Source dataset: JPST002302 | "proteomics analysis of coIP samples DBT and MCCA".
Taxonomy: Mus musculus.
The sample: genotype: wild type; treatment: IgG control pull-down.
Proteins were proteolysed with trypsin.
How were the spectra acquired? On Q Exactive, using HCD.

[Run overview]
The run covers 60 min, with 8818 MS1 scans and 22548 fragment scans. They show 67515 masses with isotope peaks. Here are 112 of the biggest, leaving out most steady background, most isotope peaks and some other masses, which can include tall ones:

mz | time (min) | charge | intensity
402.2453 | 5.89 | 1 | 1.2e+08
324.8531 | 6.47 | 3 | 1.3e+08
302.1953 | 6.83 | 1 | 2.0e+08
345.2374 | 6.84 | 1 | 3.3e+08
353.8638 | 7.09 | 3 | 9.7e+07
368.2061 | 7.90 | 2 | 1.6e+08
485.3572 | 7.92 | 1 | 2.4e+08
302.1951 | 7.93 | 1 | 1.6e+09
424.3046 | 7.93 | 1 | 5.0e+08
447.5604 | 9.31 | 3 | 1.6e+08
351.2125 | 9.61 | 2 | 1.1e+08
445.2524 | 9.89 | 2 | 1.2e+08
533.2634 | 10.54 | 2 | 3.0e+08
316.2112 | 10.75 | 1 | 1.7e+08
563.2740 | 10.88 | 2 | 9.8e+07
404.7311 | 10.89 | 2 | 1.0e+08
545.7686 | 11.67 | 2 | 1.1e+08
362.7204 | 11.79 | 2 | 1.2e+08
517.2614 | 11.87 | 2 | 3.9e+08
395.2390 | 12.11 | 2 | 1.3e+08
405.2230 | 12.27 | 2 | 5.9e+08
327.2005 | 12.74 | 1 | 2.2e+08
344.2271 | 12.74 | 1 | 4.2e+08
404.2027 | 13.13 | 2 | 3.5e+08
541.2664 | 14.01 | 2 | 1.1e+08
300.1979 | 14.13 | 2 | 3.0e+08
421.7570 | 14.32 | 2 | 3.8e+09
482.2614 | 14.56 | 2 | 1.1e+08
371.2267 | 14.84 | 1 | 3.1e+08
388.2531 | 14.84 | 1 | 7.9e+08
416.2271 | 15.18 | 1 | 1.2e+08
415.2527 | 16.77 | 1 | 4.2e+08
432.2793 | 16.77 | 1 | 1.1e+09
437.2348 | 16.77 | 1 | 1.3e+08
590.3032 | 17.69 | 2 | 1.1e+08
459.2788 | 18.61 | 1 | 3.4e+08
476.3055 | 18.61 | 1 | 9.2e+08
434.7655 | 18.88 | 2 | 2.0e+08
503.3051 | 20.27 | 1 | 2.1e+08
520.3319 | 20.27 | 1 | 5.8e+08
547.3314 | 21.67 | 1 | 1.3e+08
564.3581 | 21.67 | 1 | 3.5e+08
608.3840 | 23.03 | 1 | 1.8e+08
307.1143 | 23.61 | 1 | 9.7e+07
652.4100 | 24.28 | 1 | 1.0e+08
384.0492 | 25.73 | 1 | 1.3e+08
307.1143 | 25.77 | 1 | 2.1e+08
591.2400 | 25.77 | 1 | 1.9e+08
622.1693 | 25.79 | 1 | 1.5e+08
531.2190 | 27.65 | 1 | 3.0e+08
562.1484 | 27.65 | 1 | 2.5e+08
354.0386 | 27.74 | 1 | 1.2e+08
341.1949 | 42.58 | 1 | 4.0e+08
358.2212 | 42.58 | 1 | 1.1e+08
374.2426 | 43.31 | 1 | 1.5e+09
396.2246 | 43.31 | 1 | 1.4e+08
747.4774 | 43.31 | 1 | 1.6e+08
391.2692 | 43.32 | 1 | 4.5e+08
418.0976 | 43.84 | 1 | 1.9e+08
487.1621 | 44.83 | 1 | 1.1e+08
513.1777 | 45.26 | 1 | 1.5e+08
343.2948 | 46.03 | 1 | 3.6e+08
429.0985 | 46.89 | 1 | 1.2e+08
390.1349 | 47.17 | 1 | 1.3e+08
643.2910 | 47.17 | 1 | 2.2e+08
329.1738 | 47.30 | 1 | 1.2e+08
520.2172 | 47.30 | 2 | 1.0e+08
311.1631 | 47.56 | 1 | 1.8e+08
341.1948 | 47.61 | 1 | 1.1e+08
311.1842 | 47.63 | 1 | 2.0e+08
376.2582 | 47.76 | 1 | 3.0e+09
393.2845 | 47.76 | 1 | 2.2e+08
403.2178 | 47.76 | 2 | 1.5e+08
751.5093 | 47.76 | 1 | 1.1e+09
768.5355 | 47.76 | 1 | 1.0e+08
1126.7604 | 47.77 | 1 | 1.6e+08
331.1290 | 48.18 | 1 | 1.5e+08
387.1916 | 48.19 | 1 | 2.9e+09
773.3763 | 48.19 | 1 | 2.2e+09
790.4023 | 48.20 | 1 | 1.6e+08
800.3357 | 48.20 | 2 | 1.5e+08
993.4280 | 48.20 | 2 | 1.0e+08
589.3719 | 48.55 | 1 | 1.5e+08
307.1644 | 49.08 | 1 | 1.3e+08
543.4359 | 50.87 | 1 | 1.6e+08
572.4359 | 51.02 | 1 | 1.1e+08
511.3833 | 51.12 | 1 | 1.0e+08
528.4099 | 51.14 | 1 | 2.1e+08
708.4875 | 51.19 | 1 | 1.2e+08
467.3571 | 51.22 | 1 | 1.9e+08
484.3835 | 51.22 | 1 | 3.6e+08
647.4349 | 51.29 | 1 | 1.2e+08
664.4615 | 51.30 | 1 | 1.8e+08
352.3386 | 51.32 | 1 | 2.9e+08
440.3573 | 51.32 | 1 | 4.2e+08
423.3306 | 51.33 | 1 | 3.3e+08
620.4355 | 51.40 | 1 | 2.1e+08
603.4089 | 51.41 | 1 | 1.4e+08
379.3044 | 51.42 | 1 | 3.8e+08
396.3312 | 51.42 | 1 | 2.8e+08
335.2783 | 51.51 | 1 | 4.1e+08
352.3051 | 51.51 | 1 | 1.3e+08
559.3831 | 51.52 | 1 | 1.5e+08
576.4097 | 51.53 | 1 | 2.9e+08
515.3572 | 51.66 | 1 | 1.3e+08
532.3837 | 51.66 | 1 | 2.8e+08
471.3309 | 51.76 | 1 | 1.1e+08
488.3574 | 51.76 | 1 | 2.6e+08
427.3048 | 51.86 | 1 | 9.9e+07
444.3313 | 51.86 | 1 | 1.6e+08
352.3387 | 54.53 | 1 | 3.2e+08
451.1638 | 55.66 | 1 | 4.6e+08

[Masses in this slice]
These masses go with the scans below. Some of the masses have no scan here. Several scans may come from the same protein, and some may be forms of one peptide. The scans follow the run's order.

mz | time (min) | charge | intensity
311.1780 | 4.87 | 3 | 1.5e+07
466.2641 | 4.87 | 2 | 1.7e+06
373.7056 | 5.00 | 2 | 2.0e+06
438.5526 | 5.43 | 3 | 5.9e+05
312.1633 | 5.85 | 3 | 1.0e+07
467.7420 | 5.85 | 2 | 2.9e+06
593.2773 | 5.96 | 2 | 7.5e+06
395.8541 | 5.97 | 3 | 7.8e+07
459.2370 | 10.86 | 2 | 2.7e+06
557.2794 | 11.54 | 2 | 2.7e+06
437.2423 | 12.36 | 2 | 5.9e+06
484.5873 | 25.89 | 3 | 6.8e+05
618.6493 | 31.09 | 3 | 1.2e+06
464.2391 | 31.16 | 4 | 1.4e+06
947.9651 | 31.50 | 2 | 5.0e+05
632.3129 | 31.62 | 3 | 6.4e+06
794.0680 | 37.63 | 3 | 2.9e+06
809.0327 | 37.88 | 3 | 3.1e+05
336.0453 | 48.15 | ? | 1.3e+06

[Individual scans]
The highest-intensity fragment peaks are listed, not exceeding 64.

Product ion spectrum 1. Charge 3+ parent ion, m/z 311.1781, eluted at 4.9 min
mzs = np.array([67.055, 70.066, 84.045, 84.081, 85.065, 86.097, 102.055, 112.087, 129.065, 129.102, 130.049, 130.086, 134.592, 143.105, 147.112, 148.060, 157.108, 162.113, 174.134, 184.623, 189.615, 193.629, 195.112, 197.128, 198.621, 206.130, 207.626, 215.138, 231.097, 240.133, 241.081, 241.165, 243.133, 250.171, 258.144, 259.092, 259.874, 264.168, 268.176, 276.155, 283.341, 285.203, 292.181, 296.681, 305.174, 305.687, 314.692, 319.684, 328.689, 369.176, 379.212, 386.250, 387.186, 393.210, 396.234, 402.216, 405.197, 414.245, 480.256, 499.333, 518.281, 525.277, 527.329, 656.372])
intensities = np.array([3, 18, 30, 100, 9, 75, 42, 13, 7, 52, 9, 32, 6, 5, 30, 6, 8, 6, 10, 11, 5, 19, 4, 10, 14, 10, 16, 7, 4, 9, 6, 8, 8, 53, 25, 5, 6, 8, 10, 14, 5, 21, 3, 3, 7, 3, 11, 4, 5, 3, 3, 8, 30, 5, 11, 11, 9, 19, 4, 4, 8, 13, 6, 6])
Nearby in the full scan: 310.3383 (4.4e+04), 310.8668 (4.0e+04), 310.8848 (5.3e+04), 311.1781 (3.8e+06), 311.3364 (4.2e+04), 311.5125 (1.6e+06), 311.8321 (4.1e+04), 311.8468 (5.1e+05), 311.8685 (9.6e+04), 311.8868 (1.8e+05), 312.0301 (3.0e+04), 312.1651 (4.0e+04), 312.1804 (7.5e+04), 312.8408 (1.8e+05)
Matched peaks: {"y1": 147.112, "y2": 276.155, "y3": 405.197, "y4": 518.281, "b2": 285.203, "b2^2+": 143.105, "b3": 414.245, "b3^2+": 207.626, "b4": 527.329, "b4^2+": 264.168, "b5": 656.372, "b5^2+": 328.689, "b6^2+": 393.210, "y1-H2O": 129.102, "y1-NH3": 130.086, "y2-H2O": 258.144, "y3-H2O": 387.186, "b2-NH3": 268.176, "b2-NH3^2+": 134.592, "b3-H2O": 396.234, "b3-H2O^2+": 198.621, "b5-H2O^2+": 319.684, "a3": 386.250, "a4": 499.333, "p-H2O^3+": 305.174, "int EL-CO": 215.138, "int EE-CO": 231.097, "int EE-H2O": 241.081, "int EL": 243.133, "int EE": 259.092, "imm E-H2O": 84.045, "imm K-NH3": 84.081, "imm L/I": 86.097, "imm E": 102.055, "imm R-NH3": 112.087}
Best match: RKELEEK
Assignment confidence: 99%
From: Myosin-6 (Myh6, Q02566) (or a close relative)

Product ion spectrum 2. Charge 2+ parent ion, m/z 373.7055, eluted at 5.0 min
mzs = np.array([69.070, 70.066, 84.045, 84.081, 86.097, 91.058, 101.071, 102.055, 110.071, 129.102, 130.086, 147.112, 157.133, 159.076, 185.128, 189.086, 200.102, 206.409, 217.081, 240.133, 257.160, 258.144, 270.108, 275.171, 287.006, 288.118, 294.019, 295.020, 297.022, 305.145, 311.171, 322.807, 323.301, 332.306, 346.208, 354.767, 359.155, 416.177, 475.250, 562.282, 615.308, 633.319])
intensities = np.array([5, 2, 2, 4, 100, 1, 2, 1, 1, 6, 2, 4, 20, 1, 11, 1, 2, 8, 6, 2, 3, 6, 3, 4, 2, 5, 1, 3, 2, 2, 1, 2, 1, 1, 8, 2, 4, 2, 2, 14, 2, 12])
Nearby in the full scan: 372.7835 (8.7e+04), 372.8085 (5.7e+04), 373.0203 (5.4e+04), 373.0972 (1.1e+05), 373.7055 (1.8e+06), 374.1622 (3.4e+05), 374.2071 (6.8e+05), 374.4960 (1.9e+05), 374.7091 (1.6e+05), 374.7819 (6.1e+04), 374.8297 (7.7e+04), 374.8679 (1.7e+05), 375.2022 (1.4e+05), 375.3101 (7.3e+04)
Matched peaks: {"y1": 147.112, "y2": 275.171, "y3": 346.208, "y4": 475.250, "y5": 562.282, "y6": 633.319, "b2": 185.128, "y1-H2O": 129.102, "y1-NH3": 130.086, "y2-H2O": 257.160, "y2-NH3": 258.144, "y6-H2O": 615.308, "a2": 157.133, "int AS": 159.076, "int SE-CO": 189.086, "int AQ": 200.102, "int SE": 217.081, "int ASE-H2O": 270.108, "int ASE": 288.118, "int ASEA": 359.155, "int SEAQ": 416.177, "imm E-H2O": 84.045, "imm K-NH3": 84.081, "imm L/I": 86.097, "imm Q": 101.071, "imm E": 102.055}
Best match: IASEAQK
Assignment confidence: 95%
From: Myosin-6 (Myh6, Q02566) (or a close relative)

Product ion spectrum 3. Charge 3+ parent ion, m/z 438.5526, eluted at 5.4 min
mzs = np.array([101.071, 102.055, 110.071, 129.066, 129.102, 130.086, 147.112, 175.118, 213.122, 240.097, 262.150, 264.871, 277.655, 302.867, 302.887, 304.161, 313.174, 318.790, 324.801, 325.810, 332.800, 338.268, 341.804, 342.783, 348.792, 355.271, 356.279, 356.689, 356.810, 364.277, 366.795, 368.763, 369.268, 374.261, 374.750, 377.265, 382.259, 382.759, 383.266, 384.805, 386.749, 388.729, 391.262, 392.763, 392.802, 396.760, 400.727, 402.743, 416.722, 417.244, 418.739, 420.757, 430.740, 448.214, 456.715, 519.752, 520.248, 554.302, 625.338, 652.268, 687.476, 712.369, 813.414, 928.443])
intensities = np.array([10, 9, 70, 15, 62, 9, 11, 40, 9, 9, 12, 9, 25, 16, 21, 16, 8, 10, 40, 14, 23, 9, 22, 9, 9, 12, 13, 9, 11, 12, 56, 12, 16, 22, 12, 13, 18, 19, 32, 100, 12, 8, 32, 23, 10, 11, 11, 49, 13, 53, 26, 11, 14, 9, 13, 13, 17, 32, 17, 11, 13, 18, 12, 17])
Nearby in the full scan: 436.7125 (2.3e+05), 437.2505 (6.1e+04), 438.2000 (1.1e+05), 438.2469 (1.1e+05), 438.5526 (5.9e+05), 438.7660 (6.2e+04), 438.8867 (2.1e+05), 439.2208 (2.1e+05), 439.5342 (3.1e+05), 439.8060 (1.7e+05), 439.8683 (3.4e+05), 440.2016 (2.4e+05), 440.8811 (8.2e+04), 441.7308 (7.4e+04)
Matched peaks: {"y1": 175.118, "y2": 304.161, "y3": 417.244, "y4": 554.302, "y4^2+": 277.655, "y5": 625.338, "y5^2+": 313.174, "y6": 712.369, "y6^2+": 356.689, "y7": 813.414, "y8": 928.443, "y9-H2O^2+": 519.752, "imm Q": 101.071, "imm E": 102.055, "imm H": 110.071}
Best match: KEQDTSAHLER
Assignment confidence: 99%
From: Myosin-6 (Myh6, Q02566) (or a close relative)

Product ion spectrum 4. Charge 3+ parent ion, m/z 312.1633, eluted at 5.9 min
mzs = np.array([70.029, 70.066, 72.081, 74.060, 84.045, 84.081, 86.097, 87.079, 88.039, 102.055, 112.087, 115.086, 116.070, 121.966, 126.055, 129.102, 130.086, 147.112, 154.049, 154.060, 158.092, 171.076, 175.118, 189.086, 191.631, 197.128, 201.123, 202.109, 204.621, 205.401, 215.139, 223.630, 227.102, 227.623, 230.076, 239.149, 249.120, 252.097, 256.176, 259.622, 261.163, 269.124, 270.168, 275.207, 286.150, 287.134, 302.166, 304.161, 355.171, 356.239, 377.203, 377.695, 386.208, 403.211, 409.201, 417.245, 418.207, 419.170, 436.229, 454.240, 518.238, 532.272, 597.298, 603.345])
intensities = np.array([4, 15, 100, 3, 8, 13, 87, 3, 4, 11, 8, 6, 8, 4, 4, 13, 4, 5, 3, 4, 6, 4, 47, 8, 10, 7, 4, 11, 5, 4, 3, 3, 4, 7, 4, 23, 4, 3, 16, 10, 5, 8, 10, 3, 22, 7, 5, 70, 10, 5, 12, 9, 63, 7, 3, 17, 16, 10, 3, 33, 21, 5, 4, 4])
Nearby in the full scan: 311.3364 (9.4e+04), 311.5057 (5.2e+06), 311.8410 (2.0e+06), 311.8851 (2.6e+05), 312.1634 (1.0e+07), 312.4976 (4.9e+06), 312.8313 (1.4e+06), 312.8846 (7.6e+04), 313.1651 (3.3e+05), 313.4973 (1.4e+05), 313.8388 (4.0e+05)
Matched peaks: {"y1": 175.118, "y2": 304.161, "y3": 417.245, "y4": 532.272, "y6^2+": 418.207, "b2": 256.176, "b3": 403.211, "b3^2+": 202.109, "b4": 518.238, "b4^2+": 259.622, "y1-NH3": 158.092, "y2-H2O": 286.150, "y2-NH3": 287.134, "y6-CH4SO^2+": 386.208, "y6-H2O^2+": 409.201, "b2-NH3": 239.149, "b4-CH4SO": 454.240, "int RM(+15.99)D": 419.170, "imm V": 72.081, "imm E-H2O": 84.045, "imm L/I": 86.097, "imm D": 88.039, "imm E": 102.055, "imm R-NH3": 112.087}
Best match: VRM(+15.99)DLER
Assignment confidence: 99%
From: Myosin-6 (Myh6, Q02566) (or a close relative)

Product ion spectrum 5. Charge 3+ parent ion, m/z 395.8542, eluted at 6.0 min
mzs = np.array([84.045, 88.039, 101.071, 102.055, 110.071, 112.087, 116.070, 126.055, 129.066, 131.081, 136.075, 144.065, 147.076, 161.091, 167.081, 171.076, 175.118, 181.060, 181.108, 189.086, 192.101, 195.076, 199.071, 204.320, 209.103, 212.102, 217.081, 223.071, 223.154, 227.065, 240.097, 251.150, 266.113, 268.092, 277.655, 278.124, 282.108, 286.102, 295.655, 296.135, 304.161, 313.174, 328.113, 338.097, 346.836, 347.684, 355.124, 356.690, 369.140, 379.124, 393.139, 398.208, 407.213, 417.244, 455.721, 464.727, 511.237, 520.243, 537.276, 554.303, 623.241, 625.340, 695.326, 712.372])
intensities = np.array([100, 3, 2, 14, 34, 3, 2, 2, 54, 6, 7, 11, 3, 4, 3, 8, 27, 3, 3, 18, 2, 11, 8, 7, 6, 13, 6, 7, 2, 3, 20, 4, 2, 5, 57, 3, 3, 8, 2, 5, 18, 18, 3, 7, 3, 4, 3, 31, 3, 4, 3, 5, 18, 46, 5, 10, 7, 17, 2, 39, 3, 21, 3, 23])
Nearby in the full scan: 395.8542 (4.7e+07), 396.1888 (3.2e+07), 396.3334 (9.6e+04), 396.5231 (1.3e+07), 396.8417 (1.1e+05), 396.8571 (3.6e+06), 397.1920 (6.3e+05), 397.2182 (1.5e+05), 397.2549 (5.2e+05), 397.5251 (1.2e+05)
Relative to scan 3, this peptide measures about 128.10 Da lighter. Recurring here: scan 3's y2, y3, y4, y4^2+, y5, y5^2+, y6 and y6^2+.
Matched peaks: {"y1": 175.118, "y2": 304.161, "y3": 417.244, "y4": 554.303, "y4^2+": 277.655, "y5": 625.340, "y5^2+": 313.174, "y6": 712.372, "y6^2+": 356.690, "y7^2+": 407.213, "y8^2+": 464.727, "y4-NH3": 537.276, "y6-H2O^2+": 347.684, "y7-H2O^2+": 398.208, "y8-H2O^2+": 455.721, "y9-NH3^2+": 520.243, "b2-H2O": 240.097, "b3-H2O": 355.124, "a1": 102.055, "int TS-CO": 161.091, "int TS-H2O": 171.076, "int AH-CO": 181.108, "int TS": 189.086, "int DT-H2O": 199.071, "int AH": 209.103, "int DT": 217.081, "int HL-CO": 223.154, "int HL": 251.150, "int SAH-H2O": 278.124, "int SAH": 296.135, "imm E-H2O": 84.045, "imm D": 88.039, "imm Q": 101.071, "imm H": 110.071, "imm R-NH3": 112.087}
Best match: EQDTSAHLER
Assignment confidence: 99%
From: Myosin-6 (Myh6, Q02566) (or a close relative)

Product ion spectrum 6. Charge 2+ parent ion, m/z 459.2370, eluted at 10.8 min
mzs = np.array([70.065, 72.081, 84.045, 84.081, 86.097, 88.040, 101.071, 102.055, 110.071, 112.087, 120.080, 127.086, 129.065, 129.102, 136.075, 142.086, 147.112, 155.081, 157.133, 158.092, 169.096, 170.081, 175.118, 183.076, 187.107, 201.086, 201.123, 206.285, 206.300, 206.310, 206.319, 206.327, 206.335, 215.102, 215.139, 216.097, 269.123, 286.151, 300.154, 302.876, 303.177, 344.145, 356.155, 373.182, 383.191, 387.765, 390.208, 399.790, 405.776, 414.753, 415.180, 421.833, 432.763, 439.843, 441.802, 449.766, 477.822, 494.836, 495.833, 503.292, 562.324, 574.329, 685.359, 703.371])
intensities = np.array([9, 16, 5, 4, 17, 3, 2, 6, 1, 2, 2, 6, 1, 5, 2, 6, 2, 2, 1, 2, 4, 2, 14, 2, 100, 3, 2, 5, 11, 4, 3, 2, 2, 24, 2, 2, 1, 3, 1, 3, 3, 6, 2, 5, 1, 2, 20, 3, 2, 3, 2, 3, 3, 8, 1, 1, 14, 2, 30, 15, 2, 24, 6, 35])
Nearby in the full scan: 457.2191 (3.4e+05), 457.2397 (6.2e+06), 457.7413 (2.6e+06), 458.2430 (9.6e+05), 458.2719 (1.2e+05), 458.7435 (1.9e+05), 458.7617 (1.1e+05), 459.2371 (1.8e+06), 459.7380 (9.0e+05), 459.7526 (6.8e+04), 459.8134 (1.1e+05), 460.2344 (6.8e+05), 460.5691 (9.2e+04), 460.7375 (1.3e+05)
Matched peaks: {"y1": 175.118, "y2": 303.177, "y3": 390.208, "y4": 503.292, "y5": 574.329, "y6": 703.371, "b2": 215.102, "b3": 344.145, "b4": 415.180, "y1-NH3": 158.092, "y2-NH3": 286.151, "y3-NH3": 373.182, "y6-H2O": 685.359, "a1": 88.040, "a2": 187.107, "int EA-H2O": 183.076, "int EA": 201.086, "int LS": 201.123, "int SQ": 216.097, "int VEA": 300.154, "imm V": 72.081, "imm E-H2O": 84.045, "imm L/I": 86.097, "imm Q": 101.071, "imm E": 102.055, "imm R-NH3": 112.087}
Best match: DVEALSQR
Assignment confidence: 99%
From: Myosin-10 (Myh10, Q61879)

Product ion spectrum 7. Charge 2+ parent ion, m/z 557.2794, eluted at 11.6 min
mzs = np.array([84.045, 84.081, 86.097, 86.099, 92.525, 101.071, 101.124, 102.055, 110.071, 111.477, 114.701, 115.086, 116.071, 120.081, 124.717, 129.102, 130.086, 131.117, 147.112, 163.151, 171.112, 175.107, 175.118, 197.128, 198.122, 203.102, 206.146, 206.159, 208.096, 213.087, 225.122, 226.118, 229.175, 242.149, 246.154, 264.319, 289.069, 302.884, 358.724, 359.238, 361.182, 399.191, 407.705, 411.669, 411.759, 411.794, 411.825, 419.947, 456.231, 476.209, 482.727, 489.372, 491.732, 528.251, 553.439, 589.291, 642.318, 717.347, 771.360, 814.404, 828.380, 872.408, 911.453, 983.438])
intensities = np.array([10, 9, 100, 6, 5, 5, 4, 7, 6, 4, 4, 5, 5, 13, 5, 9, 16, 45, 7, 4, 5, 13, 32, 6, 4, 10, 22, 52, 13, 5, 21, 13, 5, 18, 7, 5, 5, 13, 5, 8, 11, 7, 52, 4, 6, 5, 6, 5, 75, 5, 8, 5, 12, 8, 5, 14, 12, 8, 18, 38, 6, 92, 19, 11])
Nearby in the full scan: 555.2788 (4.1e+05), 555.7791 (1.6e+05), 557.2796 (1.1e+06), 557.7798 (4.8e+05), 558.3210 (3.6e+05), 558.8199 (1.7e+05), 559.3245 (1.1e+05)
Matched peaks: {"y1": 175.118, "y2": 246.154, "y3": 359.238, "y6": 642.318, "y7": 771.360, "y8": 872.408, "b2": 242.149, "y9-NH3": 983.438, "y9-H2O^2+": 491.732, "b2-NH3": 225.122, "imm E-H2O": 84.045, "imm L/I": 86.097, "imm Q": 101.071, "imm E": 102.055}
Best match: LQTEN(-17.03)GELAR
Assignment confidence: 70%
Next best: none of these - 30%
From: Myosin-6 (Myh6, Q02566), if the peptide is right

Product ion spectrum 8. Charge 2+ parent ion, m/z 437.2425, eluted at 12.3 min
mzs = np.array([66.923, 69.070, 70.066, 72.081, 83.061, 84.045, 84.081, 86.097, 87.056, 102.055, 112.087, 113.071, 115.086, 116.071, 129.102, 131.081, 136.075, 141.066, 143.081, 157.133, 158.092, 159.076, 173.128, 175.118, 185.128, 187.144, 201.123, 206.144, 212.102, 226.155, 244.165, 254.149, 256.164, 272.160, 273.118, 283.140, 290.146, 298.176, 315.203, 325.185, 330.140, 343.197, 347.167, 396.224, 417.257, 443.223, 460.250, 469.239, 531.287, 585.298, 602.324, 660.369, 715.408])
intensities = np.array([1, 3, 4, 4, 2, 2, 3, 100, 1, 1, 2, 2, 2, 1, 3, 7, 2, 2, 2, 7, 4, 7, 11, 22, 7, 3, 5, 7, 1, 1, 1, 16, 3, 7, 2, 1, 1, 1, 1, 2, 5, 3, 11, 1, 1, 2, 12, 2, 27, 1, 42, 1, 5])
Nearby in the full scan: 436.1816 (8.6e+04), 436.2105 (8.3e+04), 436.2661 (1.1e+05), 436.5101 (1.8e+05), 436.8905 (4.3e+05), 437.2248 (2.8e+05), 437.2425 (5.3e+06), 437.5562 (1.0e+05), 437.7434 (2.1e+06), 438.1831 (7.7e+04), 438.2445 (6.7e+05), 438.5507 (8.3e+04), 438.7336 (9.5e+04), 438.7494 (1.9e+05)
Matched peaks: {"y1": 175.118, "y2": 290.146, "y3": 347.167, "y4": 460.250, "y5": 531.287, "y6": 602.324, "y7": 715.408, "b2": 159.076, "b3": 272.160, "b4": 343.197, "y1-NH3": 158.092, "y2-NH3": 273.118, "y3-NH3": 330.140, "y4-NH3": 443.223, "y6-NH3": 585.298, "b2-H2O": 141.066, "b3-H2O": 254.149, "b4-H2O": 325.185, "b5-H2O": 396.224, "a2": 131.081, "a3": 244.165, "a4": 315.203, "int AA-CO": 115.086, "int AA": 143.081, "int IA-CO": 157.133, "int SI-CO": 173.128, "int IA": 185.128, "int SI": 201.123, "int IAA": 256.164, "imm L/I": 86.097, "imm R-NH3": 112.087}
Best match: ASIAAIGDR
Assignment confidence: 99%
From: Myosin-6 (Myh6, Q02566)

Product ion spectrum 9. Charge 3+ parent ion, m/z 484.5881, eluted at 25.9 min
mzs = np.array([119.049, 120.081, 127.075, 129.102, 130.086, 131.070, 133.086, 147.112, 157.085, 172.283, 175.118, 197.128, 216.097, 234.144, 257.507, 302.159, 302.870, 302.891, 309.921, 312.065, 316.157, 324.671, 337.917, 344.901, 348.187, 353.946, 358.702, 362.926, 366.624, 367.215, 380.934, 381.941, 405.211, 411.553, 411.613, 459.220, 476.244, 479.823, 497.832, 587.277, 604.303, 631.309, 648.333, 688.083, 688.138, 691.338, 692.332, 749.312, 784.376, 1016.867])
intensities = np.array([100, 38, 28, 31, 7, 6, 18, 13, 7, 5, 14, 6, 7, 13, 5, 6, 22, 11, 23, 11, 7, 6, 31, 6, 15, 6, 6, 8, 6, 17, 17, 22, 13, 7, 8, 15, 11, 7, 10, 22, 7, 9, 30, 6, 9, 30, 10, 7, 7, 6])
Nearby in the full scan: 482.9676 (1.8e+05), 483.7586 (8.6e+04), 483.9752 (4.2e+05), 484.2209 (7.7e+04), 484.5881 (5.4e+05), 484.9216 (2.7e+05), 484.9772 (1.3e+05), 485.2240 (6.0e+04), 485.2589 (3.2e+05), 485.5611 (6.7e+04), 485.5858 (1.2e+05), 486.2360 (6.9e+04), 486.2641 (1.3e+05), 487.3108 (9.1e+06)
Matched peaks: {"y1": 147.112, "y2": 234.144, "y3": 348.187, "y4": 476.244, "y5": 604.303, "y6": 691.338, "b2^2+": 129.102, "b5": 648.333, "b5^2+": 324.671, "y1-NH3": 130.086, "y4-NH3": 459.220, "y5-NH3": 587.277, "b5-NH3": 631.309, "b5-NH3^2+": 316.157, "int KEF": 405.211, "imm F": 120.081}
Best match: KKEFDISQQNSK
Assignment confidence: 99%
From: Myosin-6 (Myh6, Q02566)

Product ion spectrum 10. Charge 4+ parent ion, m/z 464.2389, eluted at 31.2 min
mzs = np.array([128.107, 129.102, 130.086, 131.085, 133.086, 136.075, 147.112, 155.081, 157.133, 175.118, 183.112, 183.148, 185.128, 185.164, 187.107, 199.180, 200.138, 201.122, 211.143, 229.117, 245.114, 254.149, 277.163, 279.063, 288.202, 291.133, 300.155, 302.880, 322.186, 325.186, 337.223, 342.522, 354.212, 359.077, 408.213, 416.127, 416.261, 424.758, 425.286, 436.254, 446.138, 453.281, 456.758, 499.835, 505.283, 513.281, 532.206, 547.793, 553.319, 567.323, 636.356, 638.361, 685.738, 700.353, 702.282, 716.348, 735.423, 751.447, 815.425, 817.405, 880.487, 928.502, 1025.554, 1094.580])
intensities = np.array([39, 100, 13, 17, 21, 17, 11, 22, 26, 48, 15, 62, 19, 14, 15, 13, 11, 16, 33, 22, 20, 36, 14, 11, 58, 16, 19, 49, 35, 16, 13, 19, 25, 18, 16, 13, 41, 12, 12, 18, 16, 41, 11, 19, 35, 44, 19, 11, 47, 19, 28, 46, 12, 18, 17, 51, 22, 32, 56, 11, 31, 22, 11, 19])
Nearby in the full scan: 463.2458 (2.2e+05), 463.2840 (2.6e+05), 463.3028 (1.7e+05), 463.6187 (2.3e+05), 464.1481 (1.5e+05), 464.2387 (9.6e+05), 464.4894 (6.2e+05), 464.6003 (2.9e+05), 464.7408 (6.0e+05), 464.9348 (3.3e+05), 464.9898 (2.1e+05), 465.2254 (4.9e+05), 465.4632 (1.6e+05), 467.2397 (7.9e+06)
Matched peaks: {"y1": 175.118, "y2": 288.202, "y3": 416.261, "y4": 553.319, "y4^2+": 277.163, "y5": 716.348, "y6^2+": 408.213, "y7": 928.502, "y8": 1025.554, "y8^2+": 513.281, "y8^3+": 342.522, "b2": 200.138, "b4": 354.212, "b5": 453.281, "b2-NH3": 183.112, "b5-NH3": 436.254, "a5": 425.286, "int PGV": 254.149, "int NPL": 325.186}
Best match: KAPGVM(+15.99)DNPLVM(+31.99)HQLR
Assignment confidence: 90%
From: Myosin-6 (Myh6, Q02566)

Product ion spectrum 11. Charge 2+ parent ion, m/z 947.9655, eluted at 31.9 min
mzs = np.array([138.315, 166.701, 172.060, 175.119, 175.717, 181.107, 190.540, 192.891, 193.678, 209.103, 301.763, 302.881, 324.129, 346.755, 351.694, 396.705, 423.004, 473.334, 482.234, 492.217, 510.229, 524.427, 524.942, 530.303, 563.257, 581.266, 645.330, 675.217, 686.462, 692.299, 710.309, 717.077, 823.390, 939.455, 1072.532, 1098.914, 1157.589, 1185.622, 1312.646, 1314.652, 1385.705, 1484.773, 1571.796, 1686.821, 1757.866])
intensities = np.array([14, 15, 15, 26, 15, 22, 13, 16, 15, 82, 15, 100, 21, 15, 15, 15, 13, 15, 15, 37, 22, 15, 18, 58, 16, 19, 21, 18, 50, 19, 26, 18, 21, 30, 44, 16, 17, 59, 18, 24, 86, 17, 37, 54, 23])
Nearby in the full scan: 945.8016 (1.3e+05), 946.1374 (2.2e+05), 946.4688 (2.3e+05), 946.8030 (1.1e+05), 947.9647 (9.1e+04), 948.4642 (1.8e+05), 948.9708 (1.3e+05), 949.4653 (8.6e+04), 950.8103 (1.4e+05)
Matched peaks: {"y1": 175.119, "y4": 530.303, "y5": 645.330, "y9": 1072.532, "y10": 1185.622, "y11": 1314.652, "y12": 1385.705, "y13": 1484.773, "y14": 1571.796, "y15": 1686.821, "y16": 1757.866, "b2": 209.103, "b3": 324.129, "b5": 510.229, "b6": 581.266, "b7": 710.309, "b8": 823.390, "b5-H2O": 492.217, "b6-H2O": 563.257, "b7-H2O": 692.299, "a2": 181.107, "a5": 482.234, "p-NH3^2+": 939.455}
Best match: HADSVAELGEQIDNLQR
Assignment confidence: 99%
From: Myosin-6 (Myh6, Q02566) (or a close relative)

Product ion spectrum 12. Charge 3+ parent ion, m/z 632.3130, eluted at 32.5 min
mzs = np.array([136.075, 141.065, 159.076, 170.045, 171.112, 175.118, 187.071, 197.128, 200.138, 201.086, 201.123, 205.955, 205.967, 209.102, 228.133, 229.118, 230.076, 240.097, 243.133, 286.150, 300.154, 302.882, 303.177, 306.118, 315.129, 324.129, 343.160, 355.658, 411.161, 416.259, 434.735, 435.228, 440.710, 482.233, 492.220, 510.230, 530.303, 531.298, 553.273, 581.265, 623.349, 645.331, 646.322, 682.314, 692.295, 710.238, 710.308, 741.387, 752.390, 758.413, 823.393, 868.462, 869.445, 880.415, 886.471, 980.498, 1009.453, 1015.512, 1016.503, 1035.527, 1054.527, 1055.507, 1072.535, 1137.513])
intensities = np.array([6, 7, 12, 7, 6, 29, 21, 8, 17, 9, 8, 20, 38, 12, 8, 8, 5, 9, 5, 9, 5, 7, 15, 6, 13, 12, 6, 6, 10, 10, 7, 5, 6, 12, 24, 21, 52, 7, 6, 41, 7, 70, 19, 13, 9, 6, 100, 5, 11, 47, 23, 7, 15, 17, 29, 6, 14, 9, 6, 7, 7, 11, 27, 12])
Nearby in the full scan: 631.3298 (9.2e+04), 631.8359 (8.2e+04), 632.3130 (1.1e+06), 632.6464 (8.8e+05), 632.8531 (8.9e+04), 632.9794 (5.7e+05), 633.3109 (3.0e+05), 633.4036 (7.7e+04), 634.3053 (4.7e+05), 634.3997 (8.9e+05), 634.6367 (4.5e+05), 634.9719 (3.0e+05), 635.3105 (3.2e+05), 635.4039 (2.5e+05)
Same neutral mass as scan 11, at another charge. Shared peaks include that scan's b5, b6, b7, b8, y1, y4, y5 and y9.
Matched peaks: {"y1": 175.118, "y2": 303.177, "y3": 416.259, "y4": 530.303, "y5": 645.331, "y6": 758.413, "y7": 886.471, "y8": 1015.512, "y9": 1072.535, "b2": 209.102, "b3": 324.129, "b4": 411.161, "b5": 510.230, "b6": 581.265, "b7": 710.308, "b7^2+": 355.658, "b8": 823.393, "b9": 880.415, "b9^2+": 440.710, "b10": 1009.453, "b11": 1137.513, "y2-NH3": 286.150, "y6-NH3": 741.387, "y7-H2O": 868.462, "y7-NH3": 869.445, "y7-H2O^2+": 434.735, "y7-NH3^2+": 435.228, "y9-H2O": 1054.527, "y9-NH3": 1055.507, "b3-H2O": 306.118, "b5-H2O": 492.220, "b7-H2O": 692.295, "a5": 482.233, "a6": 553.273, "a7": 682.314, "int AD-CO": 159.076, "int VA": 171.112, "int AD": 187.071, "int NL-CO": 200.138, "int AE": 201.086, "int ID-CO": 201.123, "int NL": 228.133, "int ID": 229.118, "int DN": 230.076, "int EL": 243.133, "int VAE": 300.154, "int GEQ": 315.129, "int IDN": 343.160}
Best match: HADSVAELGEQIDNLQR
Assignment confidence: 99%
From: Myosin-6 (Myh6, Q02566) (or a close relative)

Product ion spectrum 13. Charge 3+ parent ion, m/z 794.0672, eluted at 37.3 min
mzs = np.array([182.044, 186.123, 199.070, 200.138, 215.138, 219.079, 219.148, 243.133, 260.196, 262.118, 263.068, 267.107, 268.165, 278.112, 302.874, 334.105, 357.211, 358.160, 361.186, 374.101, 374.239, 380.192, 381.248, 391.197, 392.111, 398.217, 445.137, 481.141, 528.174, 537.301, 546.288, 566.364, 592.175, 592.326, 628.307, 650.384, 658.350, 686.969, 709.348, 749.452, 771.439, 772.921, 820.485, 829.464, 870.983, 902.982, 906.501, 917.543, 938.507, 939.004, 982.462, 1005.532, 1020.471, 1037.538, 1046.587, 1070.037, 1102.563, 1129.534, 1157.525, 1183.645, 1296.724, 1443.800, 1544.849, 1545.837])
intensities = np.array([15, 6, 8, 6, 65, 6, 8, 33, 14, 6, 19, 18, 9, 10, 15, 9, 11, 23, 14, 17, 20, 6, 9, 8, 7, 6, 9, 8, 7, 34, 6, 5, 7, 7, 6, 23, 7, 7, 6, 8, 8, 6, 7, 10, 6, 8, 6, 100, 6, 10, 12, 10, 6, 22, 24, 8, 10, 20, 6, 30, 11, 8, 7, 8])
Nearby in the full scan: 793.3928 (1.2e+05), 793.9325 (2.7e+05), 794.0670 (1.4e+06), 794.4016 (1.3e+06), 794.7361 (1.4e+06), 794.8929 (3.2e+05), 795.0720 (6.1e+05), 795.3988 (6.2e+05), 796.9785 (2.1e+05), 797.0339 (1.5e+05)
Matched peaks: {"y2": 260.196, "y3": 374.239, "y4": 537.301, "y5": 650.384, "y6": 749.452, "y7": 820.485, "y8": 917.543, "y9": 1046.587, "y10": 1183.645, "y10^2+": 592.326, "y11": 1296.724, "y12": 1443.800, "y13": 1544.849, "y13^2+": 772.921, "y14^2+": 829.464, "y15^2+": 902.982, "y16^2+": 938.507, "b2": 243.133, "b3": 358.160, "y3-NH3": 357.211, "y15-CH4SO^2+": 870.983, "y16-CH4SO^2+": 906.501, "b9-CH4SO": 1020.471, "a2": 215.138, "int M(+15.99)A": 219.079, "int DM(+15.99)": 263.068, "int HE": 267.107, "int PAV": 268.165, "int YN": 278.112, "int DM(+15.99)A": 334.105, "int EDM(+15.99)-H2O": 374.101, "int LHE": 380.192, "int PAVL": 381.248, "int LYN": 391.197, "int EDM(+15.99)": 392.111, "int FLH": 398.217, "int DM(+15.99)AM(+15.99)": 481.141, "int PAVLYN": 658.350, "y16^2+ isotope": 939.004}
Best match: IEDM(+15.99)AM(+15.99)LTFLHEPAVLYNLK
Assignment confidence: 99%
From: Myosin-6 (Myh6, Q02566) (or a close relative)

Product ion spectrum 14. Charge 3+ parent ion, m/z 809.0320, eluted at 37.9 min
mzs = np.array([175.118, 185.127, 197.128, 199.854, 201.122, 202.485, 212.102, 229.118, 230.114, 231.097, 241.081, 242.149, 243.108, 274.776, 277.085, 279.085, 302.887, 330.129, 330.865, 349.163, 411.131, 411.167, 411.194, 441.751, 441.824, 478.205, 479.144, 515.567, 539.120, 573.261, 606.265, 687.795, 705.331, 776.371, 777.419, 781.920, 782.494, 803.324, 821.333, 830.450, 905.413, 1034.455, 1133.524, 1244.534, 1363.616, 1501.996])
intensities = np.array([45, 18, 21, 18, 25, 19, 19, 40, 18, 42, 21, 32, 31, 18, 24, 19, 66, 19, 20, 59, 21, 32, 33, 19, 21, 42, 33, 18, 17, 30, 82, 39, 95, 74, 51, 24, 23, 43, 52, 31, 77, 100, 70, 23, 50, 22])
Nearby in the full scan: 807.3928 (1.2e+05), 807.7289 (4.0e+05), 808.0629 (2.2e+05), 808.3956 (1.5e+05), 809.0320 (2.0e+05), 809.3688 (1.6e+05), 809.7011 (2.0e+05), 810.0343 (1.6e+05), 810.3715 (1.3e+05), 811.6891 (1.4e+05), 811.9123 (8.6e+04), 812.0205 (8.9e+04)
Matched peaks: {"y1": 175.118, "y2": 349.163, "y3": 478.205, "y4": 606.265, "y5": 705.331, "y6": 776.371, "y7": 905.413, "y8": 1034.455, "y9": 1133.524, "y11": 1363.616, "b2": 277.085, "b4": 479.144, "b7": 821.333, "y3-NH3^2+": 231.097, "b7-H2O": 803.324, "int DL-CO": 201.122, "int TQ-H2O": 212.102, "int DL": 229.118, "int TQ": 230.114, "int QL": 242.149, "int EEA": 330.129}
Best match: M(+15.99)ESDLTQLQTEVEEAVQEC(+71.04)R
Assignment confidence: 90%
From: Myosin-6 (Myh6, Q02566)

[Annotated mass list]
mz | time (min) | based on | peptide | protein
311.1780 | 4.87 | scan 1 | RKELEEK | Myh6 (or a close relative)
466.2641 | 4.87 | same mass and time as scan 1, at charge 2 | RKELEEK | Myh6 (or a close relative)
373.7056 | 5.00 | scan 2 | IASEAQK | Myh6 (or a close relative)
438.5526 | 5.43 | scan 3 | KEQDTSAHLER | Myh6 (or a close relative)
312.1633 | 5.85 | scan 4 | VRM(+15.99)DLER | Myh6 (or a close relative)
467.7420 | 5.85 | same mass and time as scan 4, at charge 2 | VRM(+15.99)DLER | Myh6 (or a close relative)
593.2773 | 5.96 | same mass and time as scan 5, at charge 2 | EQDTSAHLER | Myh6 (or a close relative)
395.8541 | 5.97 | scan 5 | EQDTSAHLER | Myh6 (or a close relative)
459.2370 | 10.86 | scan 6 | DVEALSQR | Myh10
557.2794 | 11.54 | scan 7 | LQTEN(-17.03)GELAR (uncertain) | Myh6, if the peptide is right
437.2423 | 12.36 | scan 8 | ASIAAIGDR | Myh6
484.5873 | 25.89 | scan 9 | KKEFDISQQNSK | Myh6
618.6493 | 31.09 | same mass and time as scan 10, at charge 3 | KAPGVM(+15.99)DNPLVM(+31.99)HQLR | Myh6
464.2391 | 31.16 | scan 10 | KAPGVM(+15.99)DNPLVM(+31.99)HQLR | Myh6
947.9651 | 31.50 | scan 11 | HADSVAELGEQIDNLQR | Myh6 (or a close relative)
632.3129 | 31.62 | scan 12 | HADSVAELGEQIDNLQR | Myh6 (or a close relative)
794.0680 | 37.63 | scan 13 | IEDM(+15.99)AM(+15.99)LTFLHEPAVLYNLK | Myh6 (or a close relative)
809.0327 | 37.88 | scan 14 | M(+15.99)ESDLTQLQTEVEEAVQEC(+71.04)R | Myh6
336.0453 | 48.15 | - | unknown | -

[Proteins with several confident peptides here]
- Scans 1, 2, 3, 4, 5, 8, 9, 10, 11, 12, 13 and 14: 11 peptides of Myosin-6 (Myh6, Q02566). These scans cover residues 87-106, 196-204, 681-696, 872-878, 1046-1052, 1084-1095, 1198-1214, 1637-1643, 1732-1751 and 1773-1783 of its 1938 residues. 7 of the peptides could also come from a close relative. Scan 7 may belong here too.